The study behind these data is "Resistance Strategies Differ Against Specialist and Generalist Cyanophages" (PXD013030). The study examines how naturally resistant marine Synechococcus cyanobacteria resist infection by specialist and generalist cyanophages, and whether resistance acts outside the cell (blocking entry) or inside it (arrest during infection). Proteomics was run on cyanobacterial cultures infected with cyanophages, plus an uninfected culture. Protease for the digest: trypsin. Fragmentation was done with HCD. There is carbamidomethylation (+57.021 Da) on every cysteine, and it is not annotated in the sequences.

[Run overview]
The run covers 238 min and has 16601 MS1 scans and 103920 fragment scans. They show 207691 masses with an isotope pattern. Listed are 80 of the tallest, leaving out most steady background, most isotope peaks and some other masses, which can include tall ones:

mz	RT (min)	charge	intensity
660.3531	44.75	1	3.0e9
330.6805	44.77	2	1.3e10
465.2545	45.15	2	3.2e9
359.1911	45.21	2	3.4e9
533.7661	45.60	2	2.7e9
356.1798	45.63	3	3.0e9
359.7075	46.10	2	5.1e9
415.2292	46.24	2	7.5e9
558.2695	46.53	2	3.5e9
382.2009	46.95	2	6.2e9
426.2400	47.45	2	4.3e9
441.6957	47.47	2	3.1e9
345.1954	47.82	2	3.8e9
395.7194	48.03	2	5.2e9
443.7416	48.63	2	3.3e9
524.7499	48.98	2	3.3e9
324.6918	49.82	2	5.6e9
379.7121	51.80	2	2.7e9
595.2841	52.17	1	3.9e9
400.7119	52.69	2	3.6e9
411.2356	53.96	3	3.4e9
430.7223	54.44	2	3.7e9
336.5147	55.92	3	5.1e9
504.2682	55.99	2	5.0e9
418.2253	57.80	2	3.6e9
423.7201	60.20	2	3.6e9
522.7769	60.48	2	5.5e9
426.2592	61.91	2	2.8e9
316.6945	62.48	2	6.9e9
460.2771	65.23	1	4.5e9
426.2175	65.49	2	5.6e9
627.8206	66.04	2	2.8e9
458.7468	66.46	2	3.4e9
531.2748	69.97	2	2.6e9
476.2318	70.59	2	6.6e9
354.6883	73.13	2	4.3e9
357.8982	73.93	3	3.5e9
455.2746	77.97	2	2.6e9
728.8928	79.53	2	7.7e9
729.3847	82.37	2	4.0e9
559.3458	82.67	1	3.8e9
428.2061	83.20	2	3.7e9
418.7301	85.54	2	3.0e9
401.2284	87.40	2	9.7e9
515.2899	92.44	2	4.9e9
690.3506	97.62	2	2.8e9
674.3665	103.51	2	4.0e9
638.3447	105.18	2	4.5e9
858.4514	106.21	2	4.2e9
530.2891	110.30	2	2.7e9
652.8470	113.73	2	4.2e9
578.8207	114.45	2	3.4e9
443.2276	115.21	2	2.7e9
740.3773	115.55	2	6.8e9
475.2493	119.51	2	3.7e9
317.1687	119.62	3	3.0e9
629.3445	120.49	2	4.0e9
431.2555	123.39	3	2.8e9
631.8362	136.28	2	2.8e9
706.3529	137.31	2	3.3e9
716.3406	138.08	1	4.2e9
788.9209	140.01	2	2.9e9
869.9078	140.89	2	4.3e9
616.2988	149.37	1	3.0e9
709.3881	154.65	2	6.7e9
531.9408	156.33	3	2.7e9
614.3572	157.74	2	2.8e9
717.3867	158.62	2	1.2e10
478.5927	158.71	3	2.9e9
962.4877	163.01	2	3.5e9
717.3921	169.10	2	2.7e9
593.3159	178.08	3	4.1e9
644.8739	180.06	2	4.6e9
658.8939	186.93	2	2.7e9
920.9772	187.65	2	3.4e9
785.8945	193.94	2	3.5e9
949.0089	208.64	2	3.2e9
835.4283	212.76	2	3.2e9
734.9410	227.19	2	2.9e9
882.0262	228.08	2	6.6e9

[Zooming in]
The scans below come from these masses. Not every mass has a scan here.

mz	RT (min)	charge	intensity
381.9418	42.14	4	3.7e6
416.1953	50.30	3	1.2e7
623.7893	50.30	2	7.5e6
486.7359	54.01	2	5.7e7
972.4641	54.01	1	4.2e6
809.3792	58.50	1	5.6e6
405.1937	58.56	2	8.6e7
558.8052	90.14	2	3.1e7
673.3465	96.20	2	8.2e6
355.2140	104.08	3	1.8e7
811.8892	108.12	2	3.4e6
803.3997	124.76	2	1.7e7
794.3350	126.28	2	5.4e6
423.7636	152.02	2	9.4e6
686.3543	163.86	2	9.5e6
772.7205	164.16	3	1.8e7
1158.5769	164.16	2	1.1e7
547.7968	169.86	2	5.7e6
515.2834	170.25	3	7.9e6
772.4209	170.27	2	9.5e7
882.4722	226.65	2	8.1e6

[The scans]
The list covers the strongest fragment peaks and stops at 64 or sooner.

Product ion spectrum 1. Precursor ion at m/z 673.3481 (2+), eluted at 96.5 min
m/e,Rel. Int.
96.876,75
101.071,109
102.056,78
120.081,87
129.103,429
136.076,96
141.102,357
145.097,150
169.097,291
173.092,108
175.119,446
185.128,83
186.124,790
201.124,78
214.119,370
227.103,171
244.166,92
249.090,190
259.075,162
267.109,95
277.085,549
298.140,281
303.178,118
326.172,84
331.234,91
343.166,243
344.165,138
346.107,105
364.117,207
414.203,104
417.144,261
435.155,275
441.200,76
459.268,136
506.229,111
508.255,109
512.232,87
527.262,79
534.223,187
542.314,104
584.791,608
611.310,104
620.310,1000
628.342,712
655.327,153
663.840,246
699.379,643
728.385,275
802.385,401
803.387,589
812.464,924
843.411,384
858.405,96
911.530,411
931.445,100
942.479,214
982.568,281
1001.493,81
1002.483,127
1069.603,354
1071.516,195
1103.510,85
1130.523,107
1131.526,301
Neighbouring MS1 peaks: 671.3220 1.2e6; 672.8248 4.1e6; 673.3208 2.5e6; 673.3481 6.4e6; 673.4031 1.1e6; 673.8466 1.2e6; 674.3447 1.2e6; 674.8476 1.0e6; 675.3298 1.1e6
Plausible peptides:
1. M(+15.99)ESAVLAPVQER 90%
What each peak is: 101.071 (imm(Q)), 102.056 (imm(E)), 175.119 (y1), 249.090 (a2), 259.075 (b2-18), 277.085 (b2), 346.107 (b3-18), 364.117 (b3), 417.144 (b4-18), 435.155 (b4), 506.229 (a5), 534.223 (b5), 611.310 (y5-17), 628.342 (y5), 699.379 (y6), 812.464 (y7), 911.530 (y8), 982.568 (y9), 1069.603 (y10)

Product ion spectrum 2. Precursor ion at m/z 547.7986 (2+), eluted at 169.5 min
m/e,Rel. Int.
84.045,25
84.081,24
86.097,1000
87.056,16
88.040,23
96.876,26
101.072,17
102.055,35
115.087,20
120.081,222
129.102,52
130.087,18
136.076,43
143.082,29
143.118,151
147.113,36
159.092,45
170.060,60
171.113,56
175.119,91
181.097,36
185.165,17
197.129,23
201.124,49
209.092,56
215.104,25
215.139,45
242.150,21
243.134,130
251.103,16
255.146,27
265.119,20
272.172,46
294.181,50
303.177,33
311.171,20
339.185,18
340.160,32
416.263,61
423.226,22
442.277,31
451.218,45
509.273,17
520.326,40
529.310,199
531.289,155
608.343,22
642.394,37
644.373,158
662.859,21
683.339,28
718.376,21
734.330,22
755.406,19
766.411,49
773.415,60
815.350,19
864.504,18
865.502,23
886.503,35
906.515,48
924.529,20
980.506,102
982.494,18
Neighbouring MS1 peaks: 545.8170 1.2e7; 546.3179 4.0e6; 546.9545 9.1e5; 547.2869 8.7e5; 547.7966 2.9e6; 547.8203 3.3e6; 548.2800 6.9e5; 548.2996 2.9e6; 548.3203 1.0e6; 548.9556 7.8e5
Plausible peptides:
1. (-17.03)-QPLELDLQR 99%
What each peak is: 84.045 (a1), 86.097 (imm(L/I)), 88.040 (imm(D)), 101.072 (imm(Q)), 102.055 (imm(E)), 175.119 (y1), 181.097 (a2), 209.092 (b2), 215.139 (internal-LE-28), 242.150 (internal-LQ), 243.134 (internal-LE), 294.181 (a3), 303.177 (y2), 416.263 (y3), 423.226 (a4), 451.218 (b4), 531.289 (y4), 644.373 (y5), 755.406 (y6-18), 773.415 (y6), 886.503 (y7)

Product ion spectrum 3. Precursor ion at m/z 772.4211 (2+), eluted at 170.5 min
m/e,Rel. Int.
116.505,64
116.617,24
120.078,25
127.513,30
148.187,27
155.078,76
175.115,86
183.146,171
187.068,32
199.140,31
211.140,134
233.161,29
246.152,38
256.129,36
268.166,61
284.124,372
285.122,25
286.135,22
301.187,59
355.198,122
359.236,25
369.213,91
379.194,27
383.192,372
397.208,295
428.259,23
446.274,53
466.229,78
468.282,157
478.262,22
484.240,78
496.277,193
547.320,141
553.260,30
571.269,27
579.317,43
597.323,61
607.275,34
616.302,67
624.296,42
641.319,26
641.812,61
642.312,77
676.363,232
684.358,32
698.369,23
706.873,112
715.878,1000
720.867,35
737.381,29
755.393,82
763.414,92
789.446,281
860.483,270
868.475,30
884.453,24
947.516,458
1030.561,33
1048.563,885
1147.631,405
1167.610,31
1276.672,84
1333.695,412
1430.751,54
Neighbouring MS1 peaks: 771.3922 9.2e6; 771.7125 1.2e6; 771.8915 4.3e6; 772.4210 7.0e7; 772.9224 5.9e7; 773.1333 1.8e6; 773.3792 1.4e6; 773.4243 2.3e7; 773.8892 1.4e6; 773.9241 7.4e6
Plausible peptides:
1. LPGEVTSAIETSLAR 99%
What each peak is: 268.166 (b3), 284.124 (internal-PGE), 359.236 (y3), 369.213 (a4), 379.194 (b4-18), 383.192 (internal-PGEV), 397.208 (b4), 428.259 (y4-18), 446.274 (y4), 468.282 (a5), 478.262 (b5-18), 484.240 (internal-PGEVT), 496.277 (b5), 547.320 (y5), 571.269 (internal-PGEVTS), 579.317 (b6-18), 597.323 (b6), 676.363 (y6), 684.358 (b7), 706.873 (y14-18^2+), 715.878 (y14^2+), 737.381 (b8-18), 755.393 (b8), 763.414 (prec-18^2+), 789.446 (y7), 860.483 (y8), 868.475 (b9), 947.516 (y9), 1030.561 (y10-18), 1048.563 (y10), 1147.631 (y11), 1276.672 (y12), 1333.695 (y13), 1430.751 (y14)

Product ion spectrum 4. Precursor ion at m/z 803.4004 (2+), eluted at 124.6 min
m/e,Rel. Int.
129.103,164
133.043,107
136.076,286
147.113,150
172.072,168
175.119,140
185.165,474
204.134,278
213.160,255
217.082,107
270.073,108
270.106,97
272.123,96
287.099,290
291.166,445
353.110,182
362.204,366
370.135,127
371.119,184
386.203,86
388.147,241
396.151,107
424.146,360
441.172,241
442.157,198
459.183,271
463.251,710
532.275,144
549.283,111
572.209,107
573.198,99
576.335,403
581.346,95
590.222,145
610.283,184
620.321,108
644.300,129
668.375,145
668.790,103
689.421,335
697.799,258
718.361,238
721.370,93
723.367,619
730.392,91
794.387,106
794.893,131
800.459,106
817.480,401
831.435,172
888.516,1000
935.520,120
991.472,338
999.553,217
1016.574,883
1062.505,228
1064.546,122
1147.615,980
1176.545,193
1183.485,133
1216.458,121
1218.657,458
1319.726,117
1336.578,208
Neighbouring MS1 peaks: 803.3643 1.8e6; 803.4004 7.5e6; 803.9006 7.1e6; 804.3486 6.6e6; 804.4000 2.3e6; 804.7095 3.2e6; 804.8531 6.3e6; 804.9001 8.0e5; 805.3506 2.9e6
Plausible peptides:
1. GNDTAMQAQLLTASGK 99%
What each peak is: 129.103 (y1-18), 147.113 (y1), 172.072 (b2), 204.134 (y2), 217.082 (internal-DT), 270.073 (b3-17), 287.099 (b3), 291.166 (y3), 362.204 (y4), 370.135 (b4-18), 371.119 (b4-17), 388.147 (b4), 441.172 (b5-18), 442.157 (b5-17), 459.183 (b5), 463.251 (y5), 572.209 (b6-18), 573.198 (b6-17), 576.335 (y6), 590.222 (b6), 689.421 (y7), 794.387 (prec-18^2+), 794.893 (prec-17^2+), 800.459 (y8-17), 817.480 (y8), 888.516 (y9), 999.553 (y10-17), 1016.574 (y10), 1147.615 (y11), 1218.657 (y12)
Further peaks fit a co-eluting peptide: DGVCNACLWQEQK (2+, m/z 804.35): 272.123 (b3), 532.275 (y4), 831.435 (y6), 991.472 (y7), 1062.505 (y8), 1176.545 (y9), 1336.578 (y10)

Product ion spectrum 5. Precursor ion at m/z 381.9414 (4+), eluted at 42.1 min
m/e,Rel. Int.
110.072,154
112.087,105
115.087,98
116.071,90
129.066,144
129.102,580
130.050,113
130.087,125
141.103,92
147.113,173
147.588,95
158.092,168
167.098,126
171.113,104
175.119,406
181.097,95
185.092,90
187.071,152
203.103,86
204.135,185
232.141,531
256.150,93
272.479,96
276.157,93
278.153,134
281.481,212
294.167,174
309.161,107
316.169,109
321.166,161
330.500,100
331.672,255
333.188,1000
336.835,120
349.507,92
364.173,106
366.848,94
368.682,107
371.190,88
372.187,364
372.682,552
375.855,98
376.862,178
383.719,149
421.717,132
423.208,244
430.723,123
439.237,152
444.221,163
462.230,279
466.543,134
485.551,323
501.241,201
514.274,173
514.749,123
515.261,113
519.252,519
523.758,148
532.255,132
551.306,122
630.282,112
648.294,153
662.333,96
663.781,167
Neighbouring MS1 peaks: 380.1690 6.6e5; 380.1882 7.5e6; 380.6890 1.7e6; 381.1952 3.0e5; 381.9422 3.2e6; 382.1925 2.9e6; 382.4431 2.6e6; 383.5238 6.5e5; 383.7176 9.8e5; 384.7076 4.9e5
Plausible peptides:
1. RHEKPTQEGETGR 90%
What each peak is: 110.072 (imm(H)), 112.087 (imm(R-17)), 147.588 (b2^2+), 158.092 (y1-17), 167.098 (y3^2+), 175.119 (y1), 187.071 (internal-EG), 203.103 (b3-18^2+), 232.141 (y2), 276.157 (b4^2+), 294.167 (b2), 316.169 (b5-17^2+), 333.188 (y3), 423.208 (b3), 430.723 (b7-17^2+), 439.237 (b7^2+), 444.221 (y4-18), 462.230 (y4), 501.241 (y5-18), 519.252 (y5), 523.758 (b9-17^2+), 551.306 (b4), 630.282 (y6-18), 648.294 (y6)

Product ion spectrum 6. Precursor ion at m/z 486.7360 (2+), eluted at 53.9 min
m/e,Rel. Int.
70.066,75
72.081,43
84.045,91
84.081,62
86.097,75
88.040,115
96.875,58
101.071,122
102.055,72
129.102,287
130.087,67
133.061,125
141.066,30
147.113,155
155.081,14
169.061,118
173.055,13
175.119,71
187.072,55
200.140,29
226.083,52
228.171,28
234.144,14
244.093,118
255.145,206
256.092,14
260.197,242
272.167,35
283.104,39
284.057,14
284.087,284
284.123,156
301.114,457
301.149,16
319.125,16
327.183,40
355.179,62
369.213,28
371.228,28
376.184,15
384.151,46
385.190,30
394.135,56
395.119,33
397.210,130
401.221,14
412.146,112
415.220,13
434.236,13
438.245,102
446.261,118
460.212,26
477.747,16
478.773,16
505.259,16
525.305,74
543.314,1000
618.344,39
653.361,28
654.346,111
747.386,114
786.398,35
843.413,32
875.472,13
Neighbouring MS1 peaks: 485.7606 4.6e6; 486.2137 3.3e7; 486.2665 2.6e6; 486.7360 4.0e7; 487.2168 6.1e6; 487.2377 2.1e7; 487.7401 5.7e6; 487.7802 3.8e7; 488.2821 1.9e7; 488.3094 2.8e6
Plausible peptides:
1. EGDQPGELK 99%
What each peak is: 70.066 (imm(P)), 84.045 (imm(E-18)), 84.081 (imm(K-17)), 86.097 (imm(L/I)), 88.040 (imm(D)), 101.071 (imm(Q)), 102.055 (a1), 129.102 (y1-18), 130.087 (y1-17), 147.113 (y1), 155.081 (internal-PG), 169.061 (b2-18), 173.055 (internal-GD), 187.072 (b2), 244.093 (internal-DQ), 260.197 (y2), 284.087 (b3-18), 284.123 (internal-PGE), 301.114 (internal-GDQ), 327.183 (y6-18^2+), 371.228 (y3-18), 385.190 (y7-17^2+), 397.210 (internal-PGEL), 412.146 (b4-18), 446.261 (y4), 525.305 (y5-18), 543.314 (y5), 653.361 (y6-18), 654.346 (y6-17), 786.398 (y7), 843.413 (y8)

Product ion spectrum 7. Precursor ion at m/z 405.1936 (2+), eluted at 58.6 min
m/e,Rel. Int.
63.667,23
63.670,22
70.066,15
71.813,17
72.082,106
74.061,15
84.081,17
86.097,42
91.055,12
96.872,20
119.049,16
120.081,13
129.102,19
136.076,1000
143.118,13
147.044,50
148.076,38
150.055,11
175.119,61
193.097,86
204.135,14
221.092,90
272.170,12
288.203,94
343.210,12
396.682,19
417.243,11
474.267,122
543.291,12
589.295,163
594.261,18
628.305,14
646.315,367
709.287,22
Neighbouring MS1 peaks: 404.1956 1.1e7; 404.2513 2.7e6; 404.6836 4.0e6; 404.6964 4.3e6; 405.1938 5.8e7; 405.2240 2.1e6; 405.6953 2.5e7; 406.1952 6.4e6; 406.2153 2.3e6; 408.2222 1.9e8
Plausible peptides:
1. YGN(+0.98)GEIR 99%
What each peak is: 86.097 (imm(L/I)), 136.076 (imm(Y)), 175.119 (y1), 193.097 (a2), 221.092 (b2), 288.203 (y2), 396.682 (prec-17^2+), 417.243 (y3), 474.267 (y4), 589.295 (y5), 628.305 (y6-18), 646.315 (y6)

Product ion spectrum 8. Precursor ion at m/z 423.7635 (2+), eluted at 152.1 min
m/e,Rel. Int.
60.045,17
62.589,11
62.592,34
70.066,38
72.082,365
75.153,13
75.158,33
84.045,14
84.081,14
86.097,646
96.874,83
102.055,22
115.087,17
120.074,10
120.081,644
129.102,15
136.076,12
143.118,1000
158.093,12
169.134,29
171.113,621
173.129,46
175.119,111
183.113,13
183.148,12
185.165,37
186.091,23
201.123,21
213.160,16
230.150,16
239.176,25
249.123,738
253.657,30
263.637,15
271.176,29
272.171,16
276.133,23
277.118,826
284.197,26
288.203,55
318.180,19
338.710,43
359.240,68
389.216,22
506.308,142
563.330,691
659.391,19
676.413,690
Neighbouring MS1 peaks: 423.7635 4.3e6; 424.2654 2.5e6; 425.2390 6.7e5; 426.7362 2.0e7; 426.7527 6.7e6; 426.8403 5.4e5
Plausible peptides:
1. AVLGFALR 99%
What each peak is: 72.082 (imm(V)), 86.097 (imm(L/I)), 120.081 (imm(F)), 143.118 (a2), 158.093 (y1-17), 171.113 (b2), 175.119 (y1), 185.165 (internal-VL-28), 213.160 (internal-VL), 253.657 (y4^2+), 271.176 (y2-17), 276.133 (internal-GFA), 284.197 (b3), 288.203 (y2), 318.180 (internal-LGF), 338.710 (y6^2+), 359.240 (y3), 389.216 (internal-LGFA), 506.308 (y4), 563.330 (y5), 659.391 (y6-17), 676.413 (y6)

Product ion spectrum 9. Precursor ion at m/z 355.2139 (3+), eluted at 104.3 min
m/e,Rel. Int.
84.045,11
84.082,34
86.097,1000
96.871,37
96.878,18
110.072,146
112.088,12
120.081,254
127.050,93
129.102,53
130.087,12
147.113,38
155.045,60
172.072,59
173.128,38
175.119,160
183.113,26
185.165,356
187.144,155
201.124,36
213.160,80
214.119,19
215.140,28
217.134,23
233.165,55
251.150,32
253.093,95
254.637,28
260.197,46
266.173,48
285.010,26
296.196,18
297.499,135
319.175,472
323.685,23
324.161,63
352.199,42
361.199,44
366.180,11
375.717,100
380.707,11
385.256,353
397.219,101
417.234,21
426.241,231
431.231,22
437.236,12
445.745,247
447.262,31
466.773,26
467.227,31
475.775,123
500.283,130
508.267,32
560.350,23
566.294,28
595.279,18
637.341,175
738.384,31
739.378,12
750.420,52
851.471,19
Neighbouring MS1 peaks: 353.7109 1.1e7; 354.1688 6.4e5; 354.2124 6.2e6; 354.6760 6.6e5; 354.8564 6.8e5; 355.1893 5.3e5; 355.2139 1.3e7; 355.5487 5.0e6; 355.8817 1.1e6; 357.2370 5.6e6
Plausible peptides:
1. LVTLHDPIR 99%
What each peak is: 86.097 (imm(L/I)), 110.072 (imm(H)), 112.088 (imm(R-17)), 173.128 (internal-VT-28), 175.119 (y1), 183.113 (internal-VT-18), 185.165 (a2), 187.144 (internal-TL-28), 201.124 (internal-VT), 213.160 (b2), 215.140 (internal-TL), 251.150 (internal-LH), 253.093 (internal-HD), 296.196 (b3-18), 319.175 (y5^2+), 352.199 (internal-TLH), 366.180 (internal-LHD), 375.717 (y6^2+), 385.256 (y3), 417.234 (y7-18^2+), 426.241 (y7^2+), 466.773 (y8-18^2+), 467.227 (internal-TLHD), 475.775 (y8^2+), 500.283 (y4), 637.341 (y5), 750.420 (y6), 851.471 (y7)

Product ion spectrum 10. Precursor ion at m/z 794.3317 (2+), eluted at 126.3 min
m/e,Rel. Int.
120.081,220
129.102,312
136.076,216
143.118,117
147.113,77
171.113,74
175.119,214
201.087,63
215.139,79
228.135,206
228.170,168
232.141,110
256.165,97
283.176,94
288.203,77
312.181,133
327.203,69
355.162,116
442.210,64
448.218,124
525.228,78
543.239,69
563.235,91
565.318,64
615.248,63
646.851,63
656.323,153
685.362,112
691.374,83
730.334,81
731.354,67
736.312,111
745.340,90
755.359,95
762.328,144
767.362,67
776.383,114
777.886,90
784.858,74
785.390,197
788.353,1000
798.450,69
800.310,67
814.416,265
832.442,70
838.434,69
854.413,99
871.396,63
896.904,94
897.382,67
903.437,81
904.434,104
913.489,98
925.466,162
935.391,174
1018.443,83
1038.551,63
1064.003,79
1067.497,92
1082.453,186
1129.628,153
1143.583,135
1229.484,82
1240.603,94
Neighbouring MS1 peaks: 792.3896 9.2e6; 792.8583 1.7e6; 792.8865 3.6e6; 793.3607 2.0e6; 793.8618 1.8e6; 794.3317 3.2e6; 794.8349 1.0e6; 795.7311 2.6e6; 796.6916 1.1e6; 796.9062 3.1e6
Plausible peptides:
1. GLGMM(+15.99)FM(+15.99)PQDSEGR 98%
What each peak is: 120.081 (imm(F)), 143.118 (a2), 171.113 (b2), 175.119 (y1), 228.135 (b3), 232.141 (y2), 442.210 (b5-64), 448.218 (y4), 563.235 (y5), 615.248 (y10^2+), 736.312 (b7-64), 788.353 (y7), 800.310 (b7), 871.396 (y8-64), 897.382 (b8), 935.391 (y8), 1082.453 (y9), 1229.484 (y10)

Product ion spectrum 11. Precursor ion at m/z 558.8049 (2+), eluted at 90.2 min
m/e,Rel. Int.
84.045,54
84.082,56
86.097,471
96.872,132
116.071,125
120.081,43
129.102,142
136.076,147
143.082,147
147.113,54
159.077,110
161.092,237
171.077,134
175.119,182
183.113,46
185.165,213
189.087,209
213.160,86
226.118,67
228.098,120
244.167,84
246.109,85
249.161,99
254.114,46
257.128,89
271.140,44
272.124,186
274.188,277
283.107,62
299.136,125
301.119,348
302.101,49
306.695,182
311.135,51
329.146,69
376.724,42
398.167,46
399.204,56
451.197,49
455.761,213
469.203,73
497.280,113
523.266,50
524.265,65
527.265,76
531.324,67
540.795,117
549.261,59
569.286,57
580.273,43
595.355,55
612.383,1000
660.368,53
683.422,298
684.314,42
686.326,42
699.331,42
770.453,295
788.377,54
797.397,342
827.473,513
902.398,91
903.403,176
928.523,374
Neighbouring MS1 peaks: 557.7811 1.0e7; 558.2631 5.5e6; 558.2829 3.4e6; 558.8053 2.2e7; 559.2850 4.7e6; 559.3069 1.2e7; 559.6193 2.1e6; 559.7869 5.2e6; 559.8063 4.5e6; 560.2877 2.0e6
Plausible peptides:
1. STTGSAPLNLR 99%
What each peak is: 86.097 (imm(L/I)), 159.077 (internal-TG), 161.092 (a2), 171.077 (b2-18), 175.119 (y1), 189.087 (b2), 228.098 (internal-TGS-18), 246.109 (internal-TGS), 272.124 (b3-18), 306.695 (y5^2+), 329.146 (b4-18), 376.724 (y7-18^2+), 455.761 (y9-18^2+), 595.355 (y5-17), 612.383 (y5), 683.422 (y6), 770.453 (y7), 827.473 (y8), 928.523 (y9)

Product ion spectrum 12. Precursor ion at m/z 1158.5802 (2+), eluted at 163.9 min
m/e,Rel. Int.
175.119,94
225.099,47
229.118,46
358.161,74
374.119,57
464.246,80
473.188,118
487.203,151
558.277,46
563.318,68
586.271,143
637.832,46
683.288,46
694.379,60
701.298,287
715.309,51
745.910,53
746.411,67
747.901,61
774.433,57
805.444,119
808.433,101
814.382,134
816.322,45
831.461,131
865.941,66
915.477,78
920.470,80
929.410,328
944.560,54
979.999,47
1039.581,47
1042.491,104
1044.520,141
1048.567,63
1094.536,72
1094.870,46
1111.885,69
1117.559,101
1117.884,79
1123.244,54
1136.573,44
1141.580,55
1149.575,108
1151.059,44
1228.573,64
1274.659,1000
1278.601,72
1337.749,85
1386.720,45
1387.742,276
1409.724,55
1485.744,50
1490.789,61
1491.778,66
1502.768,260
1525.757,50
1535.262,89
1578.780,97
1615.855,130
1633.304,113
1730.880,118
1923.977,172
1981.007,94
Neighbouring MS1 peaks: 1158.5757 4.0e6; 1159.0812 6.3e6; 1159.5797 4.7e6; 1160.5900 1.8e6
Plausible peptides:
1. IDEEVDIDIPEKDLEVTTSR 99%
What each peak is: 175.119 (y1), 229.118 (b2), 358.161 (b3), 374.119 (internal-DEE), 464.246 (y4), 473.188 (internal-DEEV), 487.203 (b4), 558.277 (a5), 563.318 (y5), 586.271 (b5), 637.832 (y11^2+), 683.288 (b6-18), 694.379 (y12^2+), 701.298 (b6), 805.444 (y7), 808.433 (y14^2+), 814.382 (b7), 865.941 (y15^2+), 915.477 (y16^2+), 920.470 (y8), 929.410 (b8), 979.999 (y17^2+), 1042.491 (b9), 1044.520 (y18^2+), 1048.567 (y9), 1149.575 (prec-18^2+), 1274.659 (y11), 1387.742 (y12), 1485.744 (y13-17), 1502.768 (y13), 1615.855 (y14), 1730.880 (y15)

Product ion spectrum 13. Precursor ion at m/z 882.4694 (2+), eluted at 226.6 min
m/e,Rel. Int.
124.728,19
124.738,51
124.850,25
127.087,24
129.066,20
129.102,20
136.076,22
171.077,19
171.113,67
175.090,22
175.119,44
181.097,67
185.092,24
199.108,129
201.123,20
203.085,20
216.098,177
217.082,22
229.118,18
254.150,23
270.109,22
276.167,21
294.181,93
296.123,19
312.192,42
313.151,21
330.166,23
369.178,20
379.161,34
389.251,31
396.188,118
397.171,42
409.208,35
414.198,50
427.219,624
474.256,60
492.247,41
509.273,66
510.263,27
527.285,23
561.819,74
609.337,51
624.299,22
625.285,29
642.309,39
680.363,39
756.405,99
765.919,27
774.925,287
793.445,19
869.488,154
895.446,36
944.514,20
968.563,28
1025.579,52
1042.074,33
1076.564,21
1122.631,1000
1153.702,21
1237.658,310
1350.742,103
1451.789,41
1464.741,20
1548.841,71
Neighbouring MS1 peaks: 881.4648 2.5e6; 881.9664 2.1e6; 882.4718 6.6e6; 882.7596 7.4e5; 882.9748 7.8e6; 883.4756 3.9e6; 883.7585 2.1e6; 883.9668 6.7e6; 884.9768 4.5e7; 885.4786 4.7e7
Plausible peptides:
1. TNPTLDPGVIFGYLTR 99%
What each peak is: 136.076 (imm(Y)), 171.113 (internal-PT-28), 175.119 (y1), 181.097 (internal-PT-18), 199.108 (internal-PT), 201.123 (internal-LD-28), 216.098 (b2), 229.118 (internal-LD), 254.150 (internal-PGV), 270.109 (internal-DPG), 276.167 (y2), 294.181 (internal-PTL-18), 296.123 (b3-17), 312.192 (internal-PTL), 313.151 (b3), 330.166 (internal-TLD), 369.178 (internal-DPGV), 389.251 (y3), 396.188 (b4-18), 397.171 (b4-17), 414.198 (b4), 427.219 (internal-PTLD), 509.273 (b5-18), 527.285 (b5), 561.819 (y10^2+), 609.337 (y5), 624.299 (b6-18), 625.285 (b6-17), 642.309 (b6), 756.405 (y6), 765.919 (y14-18^2+), 774.925 (y14^2+), 869.488 (y7), 895.446 (b9), 968.563 (y8), 1025.579 (y9), 1122.631 (y10), 1237.658 (y11), 1350.742 (y12), 1451.789 (y13), 1548.841 (y14)

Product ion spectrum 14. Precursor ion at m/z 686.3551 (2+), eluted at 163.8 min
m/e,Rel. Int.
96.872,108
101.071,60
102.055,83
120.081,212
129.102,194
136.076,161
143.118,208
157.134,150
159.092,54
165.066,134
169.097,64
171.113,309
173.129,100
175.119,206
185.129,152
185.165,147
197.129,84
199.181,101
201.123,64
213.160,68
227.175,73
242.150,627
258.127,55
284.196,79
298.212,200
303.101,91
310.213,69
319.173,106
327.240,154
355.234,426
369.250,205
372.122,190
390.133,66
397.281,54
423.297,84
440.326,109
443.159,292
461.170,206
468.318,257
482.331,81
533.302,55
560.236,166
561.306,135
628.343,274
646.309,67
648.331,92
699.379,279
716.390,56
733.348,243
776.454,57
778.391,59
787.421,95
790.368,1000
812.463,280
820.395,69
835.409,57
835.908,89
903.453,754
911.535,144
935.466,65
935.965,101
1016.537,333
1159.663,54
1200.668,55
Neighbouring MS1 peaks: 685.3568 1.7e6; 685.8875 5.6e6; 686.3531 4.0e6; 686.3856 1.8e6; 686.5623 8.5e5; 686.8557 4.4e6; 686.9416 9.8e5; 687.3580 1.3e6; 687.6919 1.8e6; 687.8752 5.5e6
Relative to scan 1, this peptide measures about 26.01 Da heavier. Shared peaks include that scan's y1, y5, y6, y7 and y8. Shifted by that mass: that scan's b2 to 303.101, b3 to 390.133, b4 to 461.170, b5 to 560.236.
Plausible peptides:
1. (+42.01)-MESAVLAPVQER 99%
What each peak is: 101.071 (imm(Q)), 102.055 (imm(E)), 175.119 (y1), 284.196 (internal-AVL), 303.101 (b2), 372.122 (b3-18), 390.133 (b3), 443.159 (b4-18), 461.170 (b4), 560.236 (b5), 628.343 (y5), 699.379 (y6), 812.463 (y7), 911.535 (y8)
Further peaks fit a co-eluting peptide: AVALLLGGDIEGSR (2+, m/z 685.89): 171.113 (b2), 242.150 (b3), 319.173 (y3), 355.234 (b4), 468.318 (b5), 733.348 (y7), 790.368 (y8), 903.453 (y9), 1016.537 (y10)

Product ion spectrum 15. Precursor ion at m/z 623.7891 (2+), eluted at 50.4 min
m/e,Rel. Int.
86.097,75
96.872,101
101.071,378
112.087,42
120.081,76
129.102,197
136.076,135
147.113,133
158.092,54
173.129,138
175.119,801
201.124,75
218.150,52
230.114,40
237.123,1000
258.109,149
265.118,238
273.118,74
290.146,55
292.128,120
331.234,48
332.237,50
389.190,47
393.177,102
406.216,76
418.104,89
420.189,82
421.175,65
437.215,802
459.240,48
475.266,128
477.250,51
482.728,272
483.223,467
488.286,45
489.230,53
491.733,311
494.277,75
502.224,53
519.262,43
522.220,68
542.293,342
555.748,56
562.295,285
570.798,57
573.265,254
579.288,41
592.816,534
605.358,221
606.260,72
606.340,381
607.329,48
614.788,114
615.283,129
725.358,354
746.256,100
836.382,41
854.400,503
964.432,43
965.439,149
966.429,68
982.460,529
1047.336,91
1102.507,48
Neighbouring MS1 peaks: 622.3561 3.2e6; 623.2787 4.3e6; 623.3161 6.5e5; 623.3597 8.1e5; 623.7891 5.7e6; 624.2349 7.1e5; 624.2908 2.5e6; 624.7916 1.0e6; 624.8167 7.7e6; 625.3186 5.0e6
Plausible peptides:
1. TYQEYSGKDR 99%
What each peak is: 101.071 (imm(Q)), 112.087 (imm(R-17)), 136.076 (imm(Y)), 158.092 (y1-17), 175.119 (y1), 230.114 (internal-QE-28), 237.123 (a2), 258.109 (internal-QE), 265.118 (b2), 273.118 (y2-17), 290.146 (y2), 292.128 (internal-YQ), 393.177 (b3), 421.175 (internal-YQE), 475.266 (y4), 482.728 (y8-18^2+), 483.223 (y8-17^2+), 491.733 (y8^2+), 522.220 (b4), 562.295 (y5), 573.265 (y9^2+), 614.788 (prec-18^2+), 725.358 (y6), 854.400 (y7), 965.439 (y8-17), 982.460 (y8)

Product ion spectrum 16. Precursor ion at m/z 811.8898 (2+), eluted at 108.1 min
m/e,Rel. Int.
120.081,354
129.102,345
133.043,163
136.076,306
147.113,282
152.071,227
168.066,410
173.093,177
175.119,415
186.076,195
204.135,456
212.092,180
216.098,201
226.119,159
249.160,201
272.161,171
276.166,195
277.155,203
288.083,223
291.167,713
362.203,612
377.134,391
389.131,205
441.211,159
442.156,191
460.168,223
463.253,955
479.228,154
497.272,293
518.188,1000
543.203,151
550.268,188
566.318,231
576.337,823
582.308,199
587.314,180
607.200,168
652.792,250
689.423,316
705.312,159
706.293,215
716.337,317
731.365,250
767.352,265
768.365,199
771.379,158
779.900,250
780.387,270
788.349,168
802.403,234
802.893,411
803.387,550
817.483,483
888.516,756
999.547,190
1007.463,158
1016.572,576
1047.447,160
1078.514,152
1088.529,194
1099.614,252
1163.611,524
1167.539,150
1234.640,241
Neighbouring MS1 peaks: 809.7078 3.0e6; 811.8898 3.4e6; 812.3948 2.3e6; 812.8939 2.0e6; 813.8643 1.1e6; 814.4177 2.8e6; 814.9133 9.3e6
Compared with scan 4, this peptide measures about 16.98 Da heavier. Shared peaks include scan 4's y3, y4, y5, y6, y7, y8, y9 and y10. Moved by the same mass: that scan's b6 to 607.200.
Plausible peptides:
1. GN(+0.98)DTAM(+15.99)QAQLLTASGK 98%
What each peak is: 129.102 (y1-18), 147.113 (y1), 173.093 (internal-TA), 204.135 (y2), 216.098 (internal-ASG), 288.083 (b3), 291.167 (y3), 362.203 (y4), 389.131 (b4), 442.156 (b5-18), 460.168 (b5), 463.253 (y5), 543.203 (b6-64), 576.337 (y6), 582.308 (y11^2+), 607.200 (b6), 689.423 (y7), 802.893 (prec-18^2+), 817.483 (y8), 888.516 (y9), 999.547 (y10-17), 1016.572 (y10), 1047.447 (b10), 1099.614 (y11-64), 1163.611 (y11), 1234.640 (y12)

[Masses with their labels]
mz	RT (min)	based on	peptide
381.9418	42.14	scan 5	RHEKPTQEGETGR
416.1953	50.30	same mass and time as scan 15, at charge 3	TYQEYSGKDR
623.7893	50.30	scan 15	TYQEYSGKDR
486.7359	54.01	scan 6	EGDQPGELK
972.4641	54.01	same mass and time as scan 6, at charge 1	EGDQPGELK
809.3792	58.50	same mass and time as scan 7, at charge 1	YGN(+0.98)GEIR
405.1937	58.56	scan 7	YGN(+0.98)GEIR
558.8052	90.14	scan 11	STTGSAPLNLR
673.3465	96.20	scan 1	M(+15.99)ESAVLAPVQER
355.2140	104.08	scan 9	LVTLHDPIR
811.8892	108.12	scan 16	GN(+0.98)DTAM(+15.99)QAQLLTASGK
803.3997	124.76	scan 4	GNDTAMQAQLLTASGK
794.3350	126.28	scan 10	GLGMM(+15.99)FM(+15.99)PQDSEGR
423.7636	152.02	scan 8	AVLGFALR
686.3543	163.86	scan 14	(+42.01)-MESAVLAPVQER
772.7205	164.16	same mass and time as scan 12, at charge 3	IDEEVDIDIPEKDLEVTTSR
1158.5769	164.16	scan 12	IDEEVDIDIPEKDLEVTTSR
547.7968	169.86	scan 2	(-17.03)-QPLELDLQR
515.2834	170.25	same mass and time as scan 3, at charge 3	LPGEVTSAIETSLAR
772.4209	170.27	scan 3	LPGEVTSAIETSLAR
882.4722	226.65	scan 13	TNPTLDPGVIFGYLTR